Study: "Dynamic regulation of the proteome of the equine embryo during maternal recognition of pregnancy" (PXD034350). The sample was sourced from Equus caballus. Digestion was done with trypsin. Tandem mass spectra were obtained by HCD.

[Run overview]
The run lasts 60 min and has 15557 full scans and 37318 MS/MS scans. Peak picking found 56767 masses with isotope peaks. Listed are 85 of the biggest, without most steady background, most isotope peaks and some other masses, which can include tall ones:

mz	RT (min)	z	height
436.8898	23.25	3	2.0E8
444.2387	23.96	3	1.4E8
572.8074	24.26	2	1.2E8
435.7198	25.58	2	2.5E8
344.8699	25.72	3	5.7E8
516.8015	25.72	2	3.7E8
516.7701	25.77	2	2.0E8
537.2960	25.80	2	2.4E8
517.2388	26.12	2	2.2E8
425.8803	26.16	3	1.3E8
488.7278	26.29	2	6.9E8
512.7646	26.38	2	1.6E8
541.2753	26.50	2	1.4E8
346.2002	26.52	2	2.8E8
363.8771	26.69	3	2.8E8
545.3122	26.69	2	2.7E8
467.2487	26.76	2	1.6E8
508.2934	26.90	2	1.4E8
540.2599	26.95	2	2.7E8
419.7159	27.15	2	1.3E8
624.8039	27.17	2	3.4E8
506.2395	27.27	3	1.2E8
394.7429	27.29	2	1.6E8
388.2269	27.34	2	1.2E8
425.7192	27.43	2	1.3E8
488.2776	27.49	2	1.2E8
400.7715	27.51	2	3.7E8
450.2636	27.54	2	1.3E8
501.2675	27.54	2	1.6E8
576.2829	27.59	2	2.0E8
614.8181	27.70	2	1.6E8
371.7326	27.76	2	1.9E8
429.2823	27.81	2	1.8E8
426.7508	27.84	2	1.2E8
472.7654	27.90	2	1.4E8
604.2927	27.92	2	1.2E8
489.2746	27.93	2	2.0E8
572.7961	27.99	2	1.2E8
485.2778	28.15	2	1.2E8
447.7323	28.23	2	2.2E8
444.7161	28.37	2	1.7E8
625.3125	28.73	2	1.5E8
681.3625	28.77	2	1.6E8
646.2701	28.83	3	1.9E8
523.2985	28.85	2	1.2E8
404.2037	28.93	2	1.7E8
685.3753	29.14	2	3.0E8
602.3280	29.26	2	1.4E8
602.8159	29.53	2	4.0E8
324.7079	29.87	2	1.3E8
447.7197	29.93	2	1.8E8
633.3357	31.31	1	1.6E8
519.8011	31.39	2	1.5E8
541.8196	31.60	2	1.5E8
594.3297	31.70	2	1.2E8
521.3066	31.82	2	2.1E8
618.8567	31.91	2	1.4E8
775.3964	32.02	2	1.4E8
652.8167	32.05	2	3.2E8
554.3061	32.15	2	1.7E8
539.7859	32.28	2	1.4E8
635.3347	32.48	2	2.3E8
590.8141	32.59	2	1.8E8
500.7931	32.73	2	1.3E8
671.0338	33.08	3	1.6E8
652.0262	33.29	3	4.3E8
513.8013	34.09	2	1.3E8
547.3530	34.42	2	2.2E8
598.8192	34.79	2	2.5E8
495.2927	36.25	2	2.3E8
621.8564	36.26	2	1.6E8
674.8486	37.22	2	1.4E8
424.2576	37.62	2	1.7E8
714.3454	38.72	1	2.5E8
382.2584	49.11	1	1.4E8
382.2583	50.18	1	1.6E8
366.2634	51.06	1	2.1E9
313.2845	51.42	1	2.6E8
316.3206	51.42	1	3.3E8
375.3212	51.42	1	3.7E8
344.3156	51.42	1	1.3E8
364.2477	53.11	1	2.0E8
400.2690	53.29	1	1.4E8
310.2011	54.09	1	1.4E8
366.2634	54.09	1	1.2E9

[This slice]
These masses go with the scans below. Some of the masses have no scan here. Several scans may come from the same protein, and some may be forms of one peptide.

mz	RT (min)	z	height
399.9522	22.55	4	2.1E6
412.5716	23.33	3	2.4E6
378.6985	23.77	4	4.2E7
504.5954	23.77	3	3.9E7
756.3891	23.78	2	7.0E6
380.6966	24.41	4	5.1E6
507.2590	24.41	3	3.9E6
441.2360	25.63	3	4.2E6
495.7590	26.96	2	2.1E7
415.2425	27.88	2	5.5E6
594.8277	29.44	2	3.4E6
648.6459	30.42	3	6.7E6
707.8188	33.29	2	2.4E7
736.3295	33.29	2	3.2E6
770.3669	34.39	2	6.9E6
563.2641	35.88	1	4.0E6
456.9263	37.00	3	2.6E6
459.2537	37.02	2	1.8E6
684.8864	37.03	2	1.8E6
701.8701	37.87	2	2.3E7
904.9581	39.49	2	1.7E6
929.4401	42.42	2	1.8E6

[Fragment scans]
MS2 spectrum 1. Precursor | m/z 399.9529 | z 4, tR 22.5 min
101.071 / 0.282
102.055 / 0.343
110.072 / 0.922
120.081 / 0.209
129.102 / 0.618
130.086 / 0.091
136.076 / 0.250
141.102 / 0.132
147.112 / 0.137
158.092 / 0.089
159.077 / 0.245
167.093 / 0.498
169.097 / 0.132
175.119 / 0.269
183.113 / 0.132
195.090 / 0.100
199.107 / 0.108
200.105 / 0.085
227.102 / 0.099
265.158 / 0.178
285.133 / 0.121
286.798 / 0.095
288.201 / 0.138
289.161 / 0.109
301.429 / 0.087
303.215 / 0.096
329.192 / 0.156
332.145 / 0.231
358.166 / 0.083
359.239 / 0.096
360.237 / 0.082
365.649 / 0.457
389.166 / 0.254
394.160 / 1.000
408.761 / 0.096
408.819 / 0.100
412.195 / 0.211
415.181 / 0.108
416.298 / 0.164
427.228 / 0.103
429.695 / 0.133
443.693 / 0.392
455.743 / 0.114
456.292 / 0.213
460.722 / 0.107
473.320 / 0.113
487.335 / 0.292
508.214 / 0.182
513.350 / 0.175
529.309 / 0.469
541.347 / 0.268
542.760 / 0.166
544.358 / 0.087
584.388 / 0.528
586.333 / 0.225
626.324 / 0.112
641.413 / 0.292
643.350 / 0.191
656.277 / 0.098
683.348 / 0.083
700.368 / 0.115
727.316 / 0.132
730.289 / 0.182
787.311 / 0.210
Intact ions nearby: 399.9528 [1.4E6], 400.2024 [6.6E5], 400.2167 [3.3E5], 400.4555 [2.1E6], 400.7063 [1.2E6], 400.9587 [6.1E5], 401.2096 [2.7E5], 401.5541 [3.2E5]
Peak labels:
ion	m/z
y1 +K	147.112
y2 +R	303.215
y4 +PE	529.309
y4^2	265.158
y5 +N	643.350
b5	656.277
b6 +A	727.316
y1-H2O	129.102
y1-NH3	130.086
y5-NH3	626.324
y7-NH3^2	427.228
a1	101.071
immonium E	102.055
immonium H	110.072
immonium F	120.081
Candidate: [Carbamidomethyl]-AFHNEAQVNPERK
Reliability: 35%
Alternatives: AFH[Carbamidomethyl]NEAQVNPERK 25%; AFHNE[Carbamidomethyl]AQVNPERK 15%
Positional isomers that this scan does not fully resolve.

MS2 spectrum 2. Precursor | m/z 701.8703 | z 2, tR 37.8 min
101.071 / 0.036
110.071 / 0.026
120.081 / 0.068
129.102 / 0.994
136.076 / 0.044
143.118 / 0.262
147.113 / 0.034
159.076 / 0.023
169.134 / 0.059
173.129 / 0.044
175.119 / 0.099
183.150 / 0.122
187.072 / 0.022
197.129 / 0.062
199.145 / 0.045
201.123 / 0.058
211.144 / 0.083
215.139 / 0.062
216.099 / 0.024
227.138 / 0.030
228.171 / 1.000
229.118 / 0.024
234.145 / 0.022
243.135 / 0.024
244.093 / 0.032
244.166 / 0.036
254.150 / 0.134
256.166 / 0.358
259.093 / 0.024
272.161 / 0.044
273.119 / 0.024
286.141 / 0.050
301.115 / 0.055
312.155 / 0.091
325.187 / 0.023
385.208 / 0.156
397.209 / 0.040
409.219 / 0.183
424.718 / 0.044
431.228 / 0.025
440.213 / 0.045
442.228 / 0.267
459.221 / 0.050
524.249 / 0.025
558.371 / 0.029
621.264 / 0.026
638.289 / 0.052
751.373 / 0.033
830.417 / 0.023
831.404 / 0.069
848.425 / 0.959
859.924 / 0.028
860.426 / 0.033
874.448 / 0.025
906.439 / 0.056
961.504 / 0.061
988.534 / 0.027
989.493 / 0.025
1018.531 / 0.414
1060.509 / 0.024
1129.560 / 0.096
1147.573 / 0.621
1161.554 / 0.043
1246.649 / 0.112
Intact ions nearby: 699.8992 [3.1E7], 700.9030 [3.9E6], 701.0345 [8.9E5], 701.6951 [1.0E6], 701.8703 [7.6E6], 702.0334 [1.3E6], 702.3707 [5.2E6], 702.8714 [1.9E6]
Peak labels:
ion	m/z
y1 +R	175.119
y3 +FS	409.219
y4 +D	524.249
y5 +N	638.289
y6 +I	751.373
y7 +P	848.425
y7^2	424.718
y8 +L	961.504
y9 +G	1018.531
y10 +E	1147.573
y11 +V	1246.649
b2 +[Carbamidomethyl]-VV	256.166
b3 +E	385.208
b4 +G	442.228
y5-NH3	621.264
y7-H2O	830.417
y7-NH3	831.404
y10-H2O	1129.560
a1	129.102
a2	228.171
EG-CO internal	159.076
LP-CO internal	183.150
EG internal	187.072
VE-CO internal	201.123
LP internal	211.144
VE internal	229.118
VEG internal	286.141
PIN internal	325.187
EGLP internal	397.209
PIND internal	440.213
immonium F	120.081
Candidate: [Carbamidomethyl]-VVEGLPINDFSR
Reliability: 85%

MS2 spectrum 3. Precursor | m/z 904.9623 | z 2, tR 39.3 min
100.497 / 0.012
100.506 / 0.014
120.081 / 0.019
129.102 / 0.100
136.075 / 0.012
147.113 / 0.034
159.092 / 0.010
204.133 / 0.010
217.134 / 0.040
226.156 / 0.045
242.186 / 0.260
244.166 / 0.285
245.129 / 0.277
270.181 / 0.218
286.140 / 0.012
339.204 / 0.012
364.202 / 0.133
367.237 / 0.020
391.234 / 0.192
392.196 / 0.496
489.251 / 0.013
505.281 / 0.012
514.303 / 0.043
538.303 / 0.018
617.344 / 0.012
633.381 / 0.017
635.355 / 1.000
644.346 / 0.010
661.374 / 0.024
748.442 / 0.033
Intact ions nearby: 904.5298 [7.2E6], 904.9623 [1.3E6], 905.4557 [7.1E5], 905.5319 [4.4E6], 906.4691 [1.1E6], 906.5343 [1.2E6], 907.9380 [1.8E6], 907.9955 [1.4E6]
Peak labels:
ion	m/z
y1 +K	147.113
y9^2	538.303
b2 +[Carbamidomethyl]-EV	286.140
y1-H2O	129.102
y2-H2O	242.186
immonium Y	136.075
immonium W	159.092
Candidate: [Carbamidomethyl]-EVGVYEALKDDSWLK
Reliability: 10%
Alternatives: EVGVYE[Carbamidomethyl]ALKDDSWLK 10%; EVGVYEALKDD[Carbamidomethyl]SWLK 5%; EVGVYEALKD[Carbamidomethyl]DSWLK 5%
Positional isomers that this scan does not fully resolve.

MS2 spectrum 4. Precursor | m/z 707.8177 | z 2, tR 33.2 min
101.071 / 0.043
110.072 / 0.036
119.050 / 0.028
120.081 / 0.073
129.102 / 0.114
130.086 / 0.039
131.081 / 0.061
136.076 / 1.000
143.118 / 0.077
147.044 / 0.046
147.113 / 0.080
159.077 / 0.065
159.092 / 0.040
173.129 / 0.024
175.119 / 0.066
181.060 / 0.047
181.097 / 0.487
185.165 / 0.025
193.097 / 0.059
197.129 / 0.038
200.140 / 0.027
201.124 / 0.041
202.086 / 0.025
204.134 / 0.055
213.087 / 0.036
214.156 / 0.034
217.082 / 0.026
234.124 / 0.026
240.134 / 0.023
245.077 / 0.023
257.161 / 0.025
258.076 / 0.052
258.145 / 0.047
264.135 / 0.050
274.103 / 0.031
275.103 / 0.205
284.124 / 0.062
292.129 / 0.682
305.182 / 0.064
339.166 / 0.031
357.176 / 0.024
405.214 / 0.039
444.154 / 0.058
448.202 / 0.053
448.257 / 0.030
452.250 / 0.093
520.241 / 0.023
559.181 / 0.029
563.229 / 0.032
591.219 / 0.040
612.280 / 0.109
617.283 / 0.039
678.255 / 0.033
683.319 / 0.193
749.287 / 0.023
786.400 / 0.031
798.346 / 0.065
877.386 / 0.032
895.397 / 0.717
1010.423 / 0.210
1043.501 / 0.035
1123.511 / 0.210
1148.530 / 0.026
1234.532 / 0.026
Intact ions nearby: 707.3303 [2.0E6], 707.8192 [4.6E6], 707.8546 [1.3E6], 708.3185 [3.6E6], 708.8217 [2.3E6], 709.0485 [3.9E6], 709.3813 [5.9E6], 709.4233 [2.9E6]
Peak labels:
ion	m/z
y1 +K	147.113
y3 +SA	305.182
y4 +F	452.250
y5 +C[Carbamidomethyl]	612.280
y6 +A	683.319
y7 +D	798.346
y8 +P	895.397
y8^2	448.202
y9 +D	1010.423
y10 +I	1123.511
b2 +YQ	292.129
b3 +I	405.214
b4 +D	520.241
y1-H2O	129.102
y1-NH3	130.086
y2-H2O	200.140
y2-NH3	201.124
y8-H2O	877.386
y11-NH3	1234.532
b2-NH3	275.103
a2	264.135
SA-CO internal	131.081
SA internal	159.077
DP internal	213.087
PDA internal	284.124
QID internal	357.176
PDAC[Carbamidomethyl] internal	444.154
PDAC[Carbamidomethyl]F internal	591.219
PDAC[Carbamidomethyl]FS internal	678.255
immonium Q	101.071
immonium F	120.081
immonium Y	136.076
Candidate: YQIDPDAC[Carbamidomethyl]FSAK
Reliability: 99%

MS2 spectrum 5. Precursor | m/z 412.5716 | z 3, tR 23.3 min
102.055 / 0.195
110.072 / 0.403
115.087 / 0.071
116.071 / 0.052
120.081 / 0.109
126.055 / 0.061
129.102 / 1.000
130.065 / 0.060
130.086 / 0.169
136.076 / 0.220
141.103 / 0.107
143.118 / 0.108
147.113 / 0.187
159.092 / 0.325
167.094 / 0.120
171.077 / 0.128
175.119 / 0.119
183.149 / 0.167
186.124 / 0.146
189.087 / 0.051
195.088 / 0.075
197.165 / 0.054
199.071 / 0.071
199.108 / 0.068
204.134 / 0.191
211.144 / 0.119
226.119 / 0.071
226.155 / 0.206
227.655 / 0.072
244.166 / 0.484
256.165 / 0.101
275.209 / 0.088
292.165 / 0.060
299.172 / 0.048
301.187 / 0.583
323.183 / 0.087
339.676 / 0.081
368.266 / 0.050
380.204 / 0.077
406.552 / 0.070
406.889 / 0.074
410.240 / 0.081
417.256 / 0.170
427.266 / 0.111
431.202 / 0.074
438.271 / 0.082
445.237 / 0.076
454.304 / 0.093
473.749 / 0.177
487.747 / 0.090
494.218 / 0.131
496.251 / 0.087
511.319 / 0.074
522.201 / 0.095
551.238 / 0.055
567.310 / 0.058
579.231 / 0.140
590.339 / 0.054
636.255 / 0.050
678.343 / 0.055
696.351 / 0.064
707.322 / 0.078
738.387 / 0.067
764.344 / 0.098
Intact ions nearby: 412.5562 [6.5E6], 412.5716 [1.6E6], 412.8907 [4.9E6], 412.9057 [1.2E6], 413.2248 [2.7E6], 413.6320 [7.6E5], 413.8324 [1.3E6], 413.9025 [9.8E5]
Peak labels:
ion	m/z
y1 +K	147.113
y2 +K	275.209
y3 +Y	438.271
y4 +E	567.310
y5 +E	696.351
b4	427.266
y1-H2O	129.102
y1-NH3	130.086
y5-H2O	678.343
y5-H2O^2	339.676
b4-NH3	410.240
precursor-NH3^3	406.889
immonium E	102.055
immonium Y	136.076
Candidate: KIQGIEEYKK
Reliability: 90%

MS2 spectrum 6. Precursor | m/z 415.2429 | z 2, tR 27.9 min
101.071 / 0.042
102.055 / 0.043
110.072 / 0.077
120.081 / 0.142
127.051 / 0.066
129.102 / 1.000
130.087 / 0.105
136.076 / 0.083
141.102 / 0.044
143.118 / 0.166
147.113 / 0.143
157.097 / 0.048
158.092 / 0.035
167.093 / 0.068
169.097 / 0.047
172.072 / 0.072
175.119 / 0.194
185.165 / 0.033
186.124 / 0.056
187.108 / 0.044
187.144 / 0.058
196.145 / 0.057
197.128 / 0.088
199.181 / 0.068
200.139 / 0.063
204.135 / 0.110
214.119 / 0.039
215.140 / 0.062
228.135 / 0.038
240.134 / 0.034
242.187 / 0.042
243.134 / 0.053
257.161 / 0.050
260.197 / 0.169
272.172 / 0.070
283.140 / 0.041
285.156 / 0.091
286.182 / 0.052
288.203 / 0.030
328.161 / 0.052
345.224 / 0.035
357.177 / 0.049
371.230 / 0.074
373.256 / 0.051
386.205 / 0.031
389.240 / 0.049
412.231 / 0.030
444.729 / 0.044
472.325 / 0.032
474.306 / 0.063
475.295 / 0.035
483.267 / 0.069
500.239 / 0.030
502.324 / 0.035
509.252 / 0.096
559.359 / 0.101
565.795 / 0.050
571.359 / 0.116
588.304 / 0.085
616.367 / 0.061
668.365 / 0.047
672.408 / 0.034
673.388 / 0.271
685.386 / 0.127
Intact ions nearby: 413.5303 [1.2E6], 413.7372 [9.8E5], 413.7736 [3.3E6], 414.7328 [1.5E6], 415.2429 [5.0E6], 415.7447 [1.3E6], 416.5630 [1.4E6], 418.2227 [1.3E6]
Peak labels:
ion	m/z
y1 +K	147.113
y2 +I	260.197
y3 +E	389.240
y4 +I	502.324
y5 +N	616.367
y6 +G	673.388
b1 +[Carbamidomethyl]-V	157.097
b2 +G	214.119
b3 +N	328.161
y1-NH3	130.087
y2-H2O	242.187
y3-H2O	371.230
a1	129.102
a2	186.124
GNI internal	285.156
NIE internal	357.177
immonium E	102.055
Candidate: [Carbamidomethyl]-VGNIEIK
Reliability: 90%

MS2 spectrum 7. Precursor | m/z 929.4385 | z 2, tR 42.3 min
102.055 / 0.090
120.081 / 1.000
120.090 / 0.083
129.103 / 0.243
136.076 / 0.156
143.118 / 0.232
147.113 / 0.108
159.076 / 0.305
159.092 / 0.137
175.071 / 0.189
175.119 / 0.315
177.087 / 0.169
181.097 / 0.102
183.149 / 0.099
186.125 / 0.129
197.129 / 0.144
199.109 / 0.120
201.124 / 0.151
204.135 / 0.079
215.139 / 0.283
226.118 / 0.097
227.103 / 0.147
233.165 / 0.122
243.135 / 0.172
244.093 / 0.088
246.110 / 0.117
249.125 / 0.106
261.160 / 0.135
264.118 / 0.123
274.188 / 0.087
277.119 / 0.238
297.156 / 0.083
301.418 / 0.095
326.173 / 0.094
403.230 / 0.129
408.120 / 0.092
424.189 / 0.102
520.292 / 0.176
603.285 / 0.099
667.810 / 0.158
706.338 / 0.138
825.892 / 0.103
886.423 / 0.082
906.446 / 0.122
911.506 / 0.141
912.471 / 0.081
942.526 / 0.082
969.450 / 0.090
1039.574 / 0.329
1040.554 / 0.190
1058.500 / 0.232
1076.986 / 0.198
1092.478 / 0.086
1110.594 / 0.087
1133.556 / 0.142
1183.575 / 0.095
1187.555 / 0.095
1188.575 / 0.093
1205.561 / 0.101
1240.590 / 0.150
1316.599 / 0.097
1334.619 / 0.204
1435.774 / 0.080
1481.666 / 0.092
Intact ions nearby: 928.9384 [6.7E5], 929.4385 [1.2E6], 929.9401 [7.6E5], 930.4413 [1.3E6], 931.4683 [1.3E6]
Peak labels:
ion	m/z
y2 +SA	177.087
y3 +S	264.118
b2 +EL	243.135
b7	886.423
b9 +TA	1058.500
b10 +F	1205.561
b10^2	603.285
b11 +E	1334.619
b11^2	667.810
b12 +F	1481.666
y2-H2O	159.076
y3-H2O	246.110
b8-H2O	969.450
b10-H2O	1187.555
b11-H2O	1316.599
a1	102.055
a2	215.139
FEF internal	424.189
immonium F	120.081
Candidate: ELAEEKE[Carbamidomethyl]TAFEFLSSA
Reliability: 20%
Alternatives: ELAE[Carbamidomethyl]EKETAFEFLSSA 20%; ELAEE[Carbamidomethyl]KETAFEFLSSA 20%; ELAEEK[Carbamidomethyl]ETAFEFLSSA 10%
Positional isomers that this scan does not fully resolve.

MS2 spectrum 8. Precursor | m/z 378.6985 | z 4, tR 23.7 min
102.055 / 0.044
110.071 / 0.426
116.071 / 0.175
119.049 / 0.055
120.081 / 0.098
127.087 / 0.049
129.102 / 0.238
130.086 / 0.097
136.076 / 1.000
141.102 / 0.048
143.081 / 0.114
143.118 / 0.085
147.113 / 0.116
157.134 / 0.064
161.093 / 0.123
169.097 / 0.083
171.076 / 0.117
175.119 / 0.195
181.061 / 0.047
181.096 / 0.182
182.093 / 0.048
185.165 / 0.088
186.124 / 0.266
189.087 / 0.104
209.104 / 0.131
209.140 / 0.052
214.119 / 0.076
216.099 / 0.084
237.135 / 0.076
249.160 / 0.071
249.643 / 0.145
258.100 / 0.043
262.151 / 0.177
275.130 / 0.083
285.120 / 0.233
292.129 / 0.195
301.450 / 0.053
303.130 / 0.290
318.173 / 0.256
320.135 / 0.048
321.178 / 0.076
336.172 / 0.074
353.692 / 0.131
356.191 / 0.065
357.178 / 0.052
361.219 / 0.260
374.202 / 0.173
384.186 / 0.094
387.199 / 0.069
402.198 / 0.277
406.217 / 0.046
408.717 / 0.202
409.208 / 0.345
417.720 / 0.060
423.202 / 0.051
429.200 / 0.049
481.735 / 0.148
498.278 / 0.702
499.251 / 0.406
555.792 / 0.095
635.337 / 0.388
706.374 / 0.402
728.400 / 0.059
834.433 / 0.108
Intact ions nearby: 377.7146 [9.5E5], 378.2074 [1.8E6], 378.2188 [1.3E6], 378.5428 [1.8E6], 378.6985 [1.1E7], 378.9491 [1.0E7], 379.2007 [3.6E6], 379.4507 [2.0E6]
Peak labels:
ion	m/z
y1 +R	175.119
y2 +S	262.151
y3 +V	361.219
y4 +H	498.278
y4^2	249.643
y5 +H	635.337
y5^2	318.173
y6 +A	706.374
y6^2	353.692
y7 +Q	834.433
y7^2	417.720
y8^2 +Y	499.251
y9^2 +I	555.792
b2 +ST	189.087
b3 +N	303.130
b4 +V	402.198
y7-H2O^2	408.717
y7-NH3^2	409.208
b2-H2O	171.076
b3-H2O	285.120
b4-H2O	384.186
a2	161.093
a4	374.202
NV-CO internal	186.124
AH internal	209.104
HV-CO internal	209.140
NV internal	214.119
TN internal	216.099
HV internal	237.135
YQ internal	292.129
immonium H	110.071
immonium Y	136.076
Candidate: STNVIYQAHHVSR
Reliability: 99%

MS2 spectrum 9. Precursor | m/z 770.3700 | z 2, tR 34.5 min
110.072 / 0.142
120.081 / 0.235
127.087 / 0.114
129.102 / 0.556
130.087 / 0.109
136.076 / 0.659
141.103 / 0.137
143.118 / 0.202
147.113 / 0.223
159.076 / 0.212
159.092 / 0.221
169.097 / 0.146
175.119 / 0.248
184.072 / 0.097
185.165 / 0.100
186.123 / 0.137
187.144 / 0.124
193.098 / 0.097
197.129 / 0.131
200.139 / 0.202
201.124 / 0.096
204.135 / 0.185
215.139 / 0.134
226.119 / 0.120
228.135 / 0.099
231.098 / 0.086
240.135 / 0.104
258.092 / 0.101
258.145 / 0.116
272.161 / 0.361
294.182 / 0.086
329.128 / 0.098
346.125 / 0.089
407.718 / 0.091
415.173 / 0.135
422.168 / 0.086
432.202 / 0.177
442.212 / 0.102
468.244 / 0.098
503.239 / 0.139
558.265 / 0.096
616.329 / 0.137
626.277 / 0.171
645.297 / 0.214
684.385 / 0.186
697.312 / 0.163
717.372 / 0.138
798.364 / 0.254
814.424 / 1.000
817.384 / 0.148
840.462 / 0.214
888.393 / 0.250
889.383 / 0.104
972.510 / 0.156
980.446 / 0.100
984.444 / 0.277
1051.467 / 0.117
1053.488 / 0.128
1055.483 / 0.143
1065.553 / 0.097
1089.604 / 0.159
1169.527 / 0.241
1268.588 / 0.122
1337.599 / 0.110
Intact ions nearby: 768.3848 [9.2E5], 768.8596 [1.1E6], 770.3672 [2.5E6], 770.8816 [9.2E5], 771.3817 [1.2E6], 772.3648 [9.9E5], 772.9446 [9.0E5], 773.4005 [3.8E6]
Peak labels:
ion	m/z
y1 +K	147.113
y5	626.277
y6 +A	697.312
y7 +T	798.364
y8 +W	984.444
y9 +A	1055.483
y10 +N	1169.527
y11 +V	1268.588
b2 +TG	159.076
b3 +I	272.161
y1-H2O	129.102
y1-NH3	130.087
b5-NH3	468.244
immonium Y	136.076
immonium W	159.092
Candidate: TGIVNAWTASNYDK
Reliability: 90%

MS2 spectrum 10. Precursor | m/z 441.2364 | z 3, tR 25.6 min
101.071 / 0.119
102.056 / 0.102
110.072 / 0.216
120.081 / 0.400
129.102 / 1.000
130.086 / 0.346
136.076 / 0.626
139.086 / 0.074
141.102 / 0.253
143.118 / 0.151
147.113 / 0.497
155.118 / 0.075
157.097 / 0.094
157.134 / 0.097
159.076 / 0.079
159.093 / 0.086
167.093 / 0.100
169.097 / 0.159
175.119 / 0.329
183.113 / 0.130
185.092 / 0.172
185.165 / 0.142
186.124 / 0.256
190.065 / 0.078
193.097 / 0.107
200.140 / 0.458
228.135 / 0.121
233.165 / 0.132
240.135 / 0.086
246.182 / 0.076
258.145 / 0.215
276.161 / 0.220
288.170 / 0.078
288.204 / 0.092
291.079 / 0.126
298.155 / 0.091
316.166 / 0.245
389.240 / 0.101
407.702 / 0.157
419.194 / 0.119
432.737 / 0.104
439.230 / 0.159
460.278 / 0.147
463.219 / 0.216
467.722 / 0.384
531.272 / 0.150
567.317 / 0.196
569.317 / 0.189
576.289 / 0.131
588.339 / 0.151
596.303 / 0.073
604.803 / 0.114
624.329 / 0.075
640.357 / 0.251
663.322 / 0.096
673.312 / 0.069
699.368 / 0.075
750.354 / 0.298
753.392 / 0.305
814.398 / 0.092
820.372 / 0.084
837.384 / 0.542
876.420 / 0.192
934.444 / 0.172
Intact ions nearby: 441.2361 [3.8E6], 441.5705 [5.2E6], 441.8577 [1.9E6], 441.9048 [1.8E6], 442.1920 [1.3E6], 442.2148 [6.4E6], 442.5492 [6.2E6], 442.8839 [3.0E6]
Peak labels:
ion	m/z
y1 +K	147.113
y3 +LE	389.240
y4 +A	460.278
y6 +GA	588.339
y8 +C[Carbamidomethyl]Q	876.420
y9^2 +K[Carbamidomethyl]	531.272
y10^2 +F	604.803
y1-H2O	129.102
y1-NH3	130.086
y2-H2O	258.145
y7-NH3	699.368
y10-NH3^2	596.303
a2	233.165
immonium Q	101.071
immonium E	102.056
immonium F	120.081
Candidate: IFK[Carbamidomethyl]C[Carbamidomethyl]QGAALEK
Reliability: 50%
Alternatives: [Carbamidomethyl]-IFKC[Carbamidomethyl]QGAALEK 35%
Positional isomers that this scan does not fully resolve.

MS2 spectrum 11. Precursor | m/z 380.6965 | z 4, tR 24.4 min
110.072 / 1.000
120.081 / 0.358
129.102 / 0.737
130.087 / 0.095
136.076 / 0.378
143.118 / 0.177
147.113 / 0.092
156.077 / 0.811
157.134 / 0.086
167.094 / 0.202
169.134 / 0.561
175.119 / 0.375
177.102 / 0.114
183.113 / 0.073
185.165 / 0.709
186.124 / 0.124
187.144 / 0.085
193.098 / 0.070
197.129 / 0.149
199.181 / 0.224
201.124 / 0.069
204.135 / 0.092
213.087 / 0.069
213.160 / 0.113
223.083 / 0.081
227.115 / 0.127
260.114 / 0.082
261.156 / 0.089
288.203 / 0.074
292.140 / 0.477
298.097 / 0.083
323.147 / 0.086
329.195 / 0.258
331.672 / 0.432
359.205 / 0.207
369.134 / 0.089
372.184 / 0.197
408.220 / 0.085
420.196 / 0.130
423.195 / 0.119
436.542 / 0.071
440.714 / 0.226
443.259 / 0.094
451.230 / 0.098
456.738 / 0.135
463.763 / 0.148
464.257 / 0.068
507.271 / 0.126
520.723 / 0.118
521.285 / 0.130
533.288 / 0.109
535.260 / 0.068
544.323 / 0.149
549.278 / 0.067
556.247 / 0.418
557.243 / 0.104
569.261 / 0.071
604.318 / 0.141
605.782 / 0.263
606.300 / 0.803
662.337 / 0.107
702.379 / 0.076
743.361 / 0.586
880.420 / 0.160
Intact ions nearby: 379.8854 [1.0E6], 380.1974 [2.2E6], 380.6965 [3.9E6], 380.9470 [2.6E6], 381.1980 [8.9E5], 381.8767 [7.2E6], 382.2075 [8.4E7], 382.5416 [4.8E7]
Peak labels:
ion	m/z
y1 +R	175.119
y2 +L	288.203
y4 +C[Carbamidomethyl]T	549.278
y5 +G	606.300
y6 +H	743.361
y6^2	372.184
y7 +H	880.420
y7^2	440.714
y8^2 +C[Carbamidomethyl]	520.723
y9^2 +A	556.247
y10^2 +V	605.782
y11^3 +P	436.542
b2 +LV	213.160
y3-H2O^2	186.124
a2	185.165
AC[Carbamidomethyl]H internal	369.134
immonium H	110.072
Candidate: LVPVAC[Carbamidomethyl]HHGC[Carbamidomethyl]TLR
Reliability: 99%

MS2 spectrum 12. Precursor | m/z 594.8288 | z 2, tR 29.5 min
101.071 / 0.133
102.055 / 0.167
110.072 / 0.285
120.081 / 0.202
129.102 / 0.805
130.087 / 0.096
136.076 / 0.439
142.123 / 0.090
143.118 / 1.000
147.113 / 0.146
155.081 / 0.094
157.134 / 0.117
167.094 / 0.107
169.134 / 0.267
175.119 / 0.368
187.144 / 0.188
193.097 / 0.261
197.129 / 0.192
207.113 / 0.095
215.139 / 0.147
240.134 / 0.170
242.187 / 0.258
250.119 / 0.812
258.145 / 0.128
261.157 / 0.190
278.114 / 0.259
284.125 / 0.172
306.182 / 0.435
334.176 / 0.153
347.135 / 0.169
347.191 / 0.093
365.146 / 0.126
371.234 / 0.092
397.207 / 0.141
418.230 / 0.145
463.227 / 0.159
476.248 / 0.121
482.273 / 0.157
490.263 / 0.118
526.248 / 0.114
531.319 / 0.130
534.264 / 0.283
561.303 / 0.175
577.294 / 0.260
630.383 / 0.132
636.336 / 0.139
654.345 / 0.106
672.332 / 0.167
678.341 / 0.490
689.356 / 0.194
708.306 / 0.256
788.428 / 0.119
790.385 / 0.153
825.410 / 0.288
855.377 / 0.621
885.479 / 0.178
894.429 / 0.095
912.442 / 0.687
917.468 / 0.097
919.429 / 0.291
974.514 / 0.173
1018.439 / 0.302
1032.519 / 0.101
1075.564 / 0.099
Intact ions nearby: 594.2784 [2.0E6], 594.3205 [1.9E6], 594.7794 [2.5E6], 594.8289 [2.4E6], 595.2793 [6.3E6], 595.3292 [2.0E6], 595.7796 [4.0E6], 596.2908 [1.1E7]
Peak labels:
ion	m/z
y1 +K	147.113
y3 +AE	347.191
y4 +A	418.230
y5 +L	531.319
y6 +V	630.383
y9 +DTQ	974.514
y10 +T	1075.564
b2 +LT	215.139
y1-H2O	129.102
y1-NH3	130.087
y2-H2O	258.145
b2-H2O	197.129
a2	187.144
immonium Q	101.071
immonium E	102.055
Candidate: LTDTQVLAAEK
Reliability: 90%

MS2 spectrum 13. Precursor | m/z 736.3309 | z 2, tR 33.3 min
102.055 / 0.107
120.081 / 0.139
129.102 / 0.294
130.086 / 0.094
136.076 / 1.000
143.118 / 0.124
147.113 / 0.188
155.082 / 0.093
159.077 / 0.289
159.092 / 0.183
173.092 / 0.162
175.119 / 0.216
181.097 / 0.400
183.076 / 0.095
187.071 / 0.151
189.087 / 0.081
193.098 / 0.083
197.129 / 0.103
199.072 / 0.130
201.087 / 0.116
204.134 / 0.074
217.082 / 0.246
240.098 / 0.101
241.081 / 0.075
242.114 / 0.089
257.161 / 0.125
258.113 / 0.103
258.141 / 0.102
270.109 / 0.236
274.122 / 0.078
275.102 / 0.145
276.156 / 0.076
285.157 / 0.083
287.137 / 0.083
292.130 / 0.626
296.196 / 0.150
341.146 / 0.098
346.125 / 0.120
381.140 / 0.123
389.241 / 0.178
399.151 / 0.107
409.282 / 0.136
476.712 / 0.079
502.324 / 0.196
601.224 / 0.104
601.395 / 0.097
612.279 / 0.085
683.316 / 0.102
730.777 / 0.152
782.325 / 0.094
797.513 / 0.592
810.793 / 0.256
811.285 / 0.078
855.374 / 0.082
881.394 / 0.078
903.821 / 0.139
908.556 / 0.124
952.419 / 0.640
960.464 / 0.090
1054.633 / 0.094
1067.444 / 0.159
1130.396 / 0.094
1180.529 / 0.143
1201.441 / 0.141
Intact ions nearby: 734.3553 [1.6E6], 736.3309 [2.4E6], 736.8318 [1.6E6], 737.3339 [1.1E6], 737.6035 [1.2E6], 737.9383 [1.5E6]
Compared with scan 4, this peptide measures about 57.03 Da heavier. The peaks in common include scan 4's b2, y1, y5 and y6. Moved by the same mass, divided by the ion's charge: scan 4's y7 to 855.374, y8 to 952.419, y8^2 to 476.712, y9 to 1067.444, y10 to 1180.529.
Peak labels:
ion	m/z
y1 +K	147.113
y5	612.279
y6 +A	683.316
y7 +D[Carbamidomethyl]	855.374
y8 +P	952.419
y8^2	476.712
y9 +D	1067.444
y10 +I	1180.529
b2 +YQ	292.130
y1-H2O	129.102
y1-NH3	130.086
b2-H2O	274.122
b2-NH3	275.102
PD[Carbamidomethyl]A internal	341.146
immonium F	120.081
immonium Y	136.076
Candidate: YQIDPD[Carbamidomethyl]AC[Carbamidomethyl]FSAK
Reliability: 90%

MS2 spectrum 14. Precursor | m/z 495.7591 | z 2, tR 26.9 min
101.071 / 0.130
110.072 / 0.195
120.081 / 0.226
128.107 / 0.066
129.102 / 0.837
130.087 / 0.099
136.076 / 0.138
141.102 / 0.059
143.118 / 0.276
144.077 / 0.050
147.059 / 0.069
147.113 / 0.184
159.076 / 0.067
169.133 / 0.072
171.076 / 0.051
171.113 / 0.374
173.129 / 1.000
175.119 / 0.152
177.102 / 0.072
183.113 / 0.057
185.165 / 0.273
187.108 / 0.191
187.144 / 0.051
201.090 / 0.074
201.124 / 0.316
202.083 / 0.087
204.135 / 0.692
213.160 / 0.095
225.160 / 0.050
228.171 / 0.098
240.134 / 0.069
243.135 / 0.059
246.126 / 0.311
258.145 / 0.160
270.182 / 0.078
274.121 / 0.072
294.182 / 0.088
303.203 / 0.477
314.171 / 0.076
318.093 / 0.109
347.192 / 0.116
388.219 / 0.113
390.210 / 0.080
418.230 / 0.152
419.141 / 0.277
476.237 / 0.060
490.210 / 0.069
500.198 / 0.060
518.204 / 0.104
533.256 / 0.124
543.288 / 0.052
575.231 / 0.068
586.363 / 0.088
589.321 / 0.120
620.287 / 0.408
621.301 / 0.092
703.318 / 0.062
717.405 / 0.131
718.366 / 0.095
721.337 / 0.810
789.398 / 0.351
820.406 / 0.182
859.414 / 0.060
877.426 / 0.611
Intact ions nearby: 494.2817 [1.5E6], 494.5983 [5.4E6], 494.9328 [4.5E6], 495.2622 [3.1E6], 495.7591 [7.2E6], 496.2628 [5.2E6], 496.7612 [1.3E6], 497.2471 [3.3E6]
Peak labels:
ion	m/z
y1 +K	147.113
y3 +D[Carbamidomethyl]V	418.230
y4 +D	533.256
y5 +S	620.287
y6 +T	721.337
y7 +V	820.406
y8 +G	877.426
b2 +LG	171.113
b3 +V	270.182
y1-H2O	129.102
y1-NH3	130.087
y2-H2O	228.171
y8-H2O	859.414
a2	143.118
GVT-H2O internal	240.134
GVT internal	258.145
Candidate: LGVTSDD[Carbamidomethyl]VK
Reliability: 50%
Alternatives: LGVTSDDVK[Carbamidomethyl] 5%
Positional isomers that this scan does not fully resolve.

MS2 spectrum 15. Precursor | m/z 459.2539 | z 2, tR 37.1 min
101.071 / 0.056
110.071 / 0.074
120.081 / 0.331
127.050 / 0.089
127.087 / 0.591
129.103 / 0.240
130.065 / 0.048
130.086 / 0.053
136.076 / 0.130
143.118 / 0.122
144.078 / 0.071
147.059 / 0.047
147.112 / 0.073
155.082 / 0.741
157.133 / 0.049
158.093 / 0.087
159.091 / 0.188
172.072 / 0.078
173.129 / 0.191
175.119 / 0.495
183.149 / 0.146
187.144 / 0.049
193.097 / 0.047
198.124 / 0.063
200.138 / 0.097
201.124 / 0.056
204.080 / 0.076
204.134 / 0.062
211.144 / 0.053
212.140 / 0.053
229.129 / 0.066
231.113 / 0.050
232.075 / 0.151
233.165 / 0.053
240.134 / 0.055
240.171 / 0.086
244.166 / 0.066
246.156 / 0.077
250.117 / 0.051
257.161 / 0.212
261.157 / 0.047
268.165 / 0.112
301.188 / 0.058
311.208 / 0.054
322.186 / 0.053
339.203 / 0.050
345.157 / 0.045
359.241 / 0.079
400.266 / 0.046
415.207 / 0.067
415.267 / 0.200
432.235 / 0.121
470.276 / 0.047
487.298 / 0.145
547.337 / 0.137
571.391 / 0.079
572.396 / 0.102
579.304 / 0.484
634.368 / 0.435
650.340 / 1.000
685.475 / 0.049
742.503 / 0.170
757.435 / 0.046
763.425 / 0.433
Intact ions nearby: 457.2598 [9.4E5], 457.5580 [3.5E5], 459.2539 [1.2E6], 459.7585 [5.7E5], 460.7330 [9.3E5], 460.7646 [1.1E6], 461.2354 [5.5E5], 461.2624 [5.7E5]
Peak labels:
ion	m/z
y1 +R	175.119
y2 +A	246.156
y3 +W	432.235
y4 +F	579.304
y5 +A	650.340
y6 +I	763.425
b2 +GP	155.082
b3 +I	268.165
b4 +A	339.203
y1-NH3	158.093
y2-NH3	229.129
y3-NH3	415.207
a2	127.087
a3	240.171
a4	311.208
PI-CO internal	183.149
PI internal	211.144
immonium F	120.081
immonium W	159.091
Candidate: GPIAFWAR
Reliability: 99%

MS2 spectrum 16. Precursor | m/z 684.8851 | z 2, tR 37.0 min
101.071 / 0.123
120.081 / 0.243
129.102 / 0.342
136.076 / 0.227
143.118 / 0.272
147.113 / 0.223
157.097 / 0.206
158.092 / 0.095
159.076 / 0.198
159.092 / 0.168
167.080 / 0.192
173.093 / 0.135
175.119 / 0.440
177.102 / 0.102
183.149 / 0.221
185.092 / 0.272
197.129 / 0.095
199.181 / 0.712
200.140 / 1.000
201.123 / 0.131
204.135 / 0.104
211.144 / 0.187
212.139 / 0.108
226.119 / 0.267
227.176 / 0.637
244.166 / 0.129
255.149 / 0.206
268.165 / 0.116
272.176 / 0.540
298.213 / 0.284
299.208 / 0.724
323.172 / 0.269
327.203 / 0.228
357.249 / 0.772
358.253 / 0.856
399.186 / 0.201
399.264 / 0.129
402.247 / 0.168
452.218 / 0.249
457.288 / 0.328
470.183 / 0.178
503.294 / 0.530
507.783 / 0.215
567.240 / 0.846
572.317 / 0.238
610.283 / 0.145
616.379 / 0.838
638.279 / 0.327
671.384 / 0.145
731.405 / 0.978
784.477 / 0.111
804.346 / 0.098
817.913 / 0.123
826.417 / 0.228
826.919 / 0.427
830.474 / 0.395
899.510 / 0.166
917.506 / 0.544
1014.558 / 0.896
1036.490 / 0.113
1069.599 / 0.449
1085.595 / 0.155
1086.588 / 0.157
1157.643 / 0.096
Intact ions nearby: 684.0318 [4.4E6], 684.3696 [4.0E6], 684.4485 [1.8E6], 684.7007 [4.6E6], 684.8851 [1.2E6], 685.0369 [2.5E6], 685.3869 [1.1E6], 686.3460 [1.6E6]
Peak labels:
ion	m/z
y1 +R	175.119
y2 +P	272.176
y4 +GK	457.288
y5 +N[Deamidated]	572.317
y6 +V	671.384
y7 +L	784.477
y8 +D	899.510
y10 +GL	1069.599
y1-NH3	158.092
y2-NH3	255.149
immonium W	159.092
Candidate: WIGLDLVN[Deamidated]GKPR
Reliability: 90%

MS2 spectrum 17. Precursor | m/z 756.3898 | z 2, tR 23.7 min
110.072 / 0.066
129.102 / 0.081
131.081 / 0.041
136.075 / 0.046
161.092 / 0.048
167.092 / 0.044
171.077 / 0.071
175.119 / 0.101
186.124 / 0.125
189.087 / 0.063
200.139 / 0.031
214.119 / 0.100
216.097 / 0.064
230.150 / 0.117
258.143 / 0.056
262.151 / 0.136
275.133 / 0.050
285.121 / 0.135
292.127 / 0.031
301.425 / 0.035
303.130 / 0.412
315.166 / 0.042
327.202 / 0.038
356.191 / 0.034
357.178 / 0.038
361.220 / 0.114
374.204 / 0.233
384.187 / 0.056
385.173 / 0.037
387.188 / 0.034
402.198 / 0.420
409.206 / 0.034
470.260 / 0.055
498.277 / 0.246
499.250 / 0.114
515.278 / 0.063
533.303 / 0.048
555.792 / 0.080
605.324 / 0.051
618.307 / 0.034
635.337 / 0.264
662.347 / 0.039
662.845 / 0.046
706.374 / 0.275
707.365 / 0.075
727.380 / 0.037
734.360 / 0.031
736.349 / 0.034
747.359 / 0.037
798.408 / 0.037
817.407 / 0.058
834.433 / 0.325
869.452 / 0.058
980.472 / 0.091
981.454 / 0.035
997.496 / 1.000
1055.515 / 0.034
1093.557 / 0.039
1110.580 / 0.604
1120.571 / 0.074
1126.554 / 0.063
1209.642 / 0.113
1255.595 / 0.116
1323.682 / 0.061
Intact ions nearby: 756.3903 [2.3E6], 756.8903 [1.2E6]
Same neutral mass as scan 8, at another charge and at about the same time. Recurring here: that scan's y2, y3, y4, y5, y6, y7, y8^2 and y9^2.
Peak labels:
ion	m/z
y1 +R	175.119
y2 +S	262.151
y3 +V	361.220
y4 +H	498.277
y5 +H	635.337
y6 +A	706.374
y7 +Q	834.433
y8 +Y	997.496
y8^2	499.250
y9 +I	1110.580
y9^2	555.792
y10 +V	1209.642
y10^2	605.324
y11 +N	1323.682
y11^2	662.347
b2 +ST	189.087
b3 +N	303.130
b4 +V	402.198
b5 +I	515.278
y5-NH3	618.307
y7-NH3	817.407
y7-NH3^2	409.206
y8-NH3	980.472
y9-NH3	1093.557
b2-H2O	171.077
b3-H2O	285.121
b4-H2O	384.187
b4-NH3	385.173
a2	161.092
a3	275.133
a4	374.204
NV-CO internal	186.124
NV internal	214.119
TN internal	216.097
YQ internal	292.127
TNV internal	315.166
NVI internal	327.202
immonium H	110.072
immonium Y	136.075
y11^2 M+1	662.845
Candidate: STNVIYQAHHVSR
Reliability: 99%

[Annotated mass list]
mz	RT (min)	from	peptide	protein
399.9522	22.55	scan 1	[Carbamidomethyl]-AFHNEAQVNPERK (only a guess)	TCP1, if the peptide is right
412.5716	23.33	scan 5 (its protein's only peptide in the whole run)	KIQGIEEYKK	DYNC1LI1 (rests on one peptide)
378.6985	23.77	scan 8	STNVIYQAHHVSR	PAPSS2
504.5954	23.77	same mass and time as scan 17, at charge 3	STNVIYQAHHVSR	PAPSS2
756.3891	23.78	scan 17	STNVIYQAHHVSR	PAPSS2
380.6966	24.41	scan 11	LVPVAC[Carbamidomethyl]HHGC[Carbamidomethyl]TLR	MFGE8
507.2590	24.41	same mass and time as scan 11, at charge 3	LVPVAC[Carbamidomethyl]HHGC[Carbamidomethyl]TLR	MFGE8
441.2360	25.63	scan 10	IFK[Carbamidomethyl]C[Carbamidomethyl]QGAALEK (site uncertain)	MDH1
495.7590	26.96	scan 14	LGVTSDD[Carbamidomethyl]VK (uncertain)	MDH1, if the peptide is right
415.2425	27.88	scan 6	[Carbamidomethyl]-VGNIEIK	ACTR2
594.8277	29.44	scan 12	LTDTQVLAAEK	MAGED2
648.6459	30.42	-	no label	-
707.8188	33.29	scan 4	YQIDPDAC[Carbamidomethyl]FSAK	VDAC1
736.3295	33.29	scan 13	YQIDPD[Carbamidomethyl]AC[Carbamidomethyl]FSAK	VDAC1
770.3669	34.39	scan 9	TGIVNAWTASNYDK	MFGE8
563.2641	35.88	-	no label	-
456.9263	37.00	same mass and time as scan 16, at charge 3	WIGLDLVN[Deamidated]GKPR	TCP1
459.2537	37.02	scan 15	GPIAFWAR	MAGED2
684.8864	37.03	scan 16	WIGLDLVN[Deamidated]GKPR	TCP1
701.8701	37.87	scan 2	[Carbamidomethyl]-VVEGLPINDFSR	MDH1
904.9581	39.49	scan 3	[Carbamidomethyl]-EVGVYEALKDDSWLK (only a guess)	MDH1, if the peptide is right
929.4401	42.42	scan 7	ELAEEKE[Carbamidomethyl]TAFEFLSSA (only a guess)	MDH1, if the peptide is right

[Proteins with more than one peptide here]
- Scans 2 and 10: 2 peptides of Malate dehydrogenase (MDH1, A0A9L0S5Z4). These scans cover residues 126-136 and 317-328 of its 352 residues. Scans 3, 7 and 14 may belong here too.
- Scans 9 and 11: 2 peptides of Milk fat globule EGF and factor V/VIII domain containing (MFGE8, F7B0S3). These scans cover residues 225-238 and 322-334 of its 503 residues.
- Scans 12 and 15: 2 peptides of MAGE family member D2 (MAGED2, A0A5F5PPX9). These scans cover residues 138-148 and 269-276 of its 645 residues.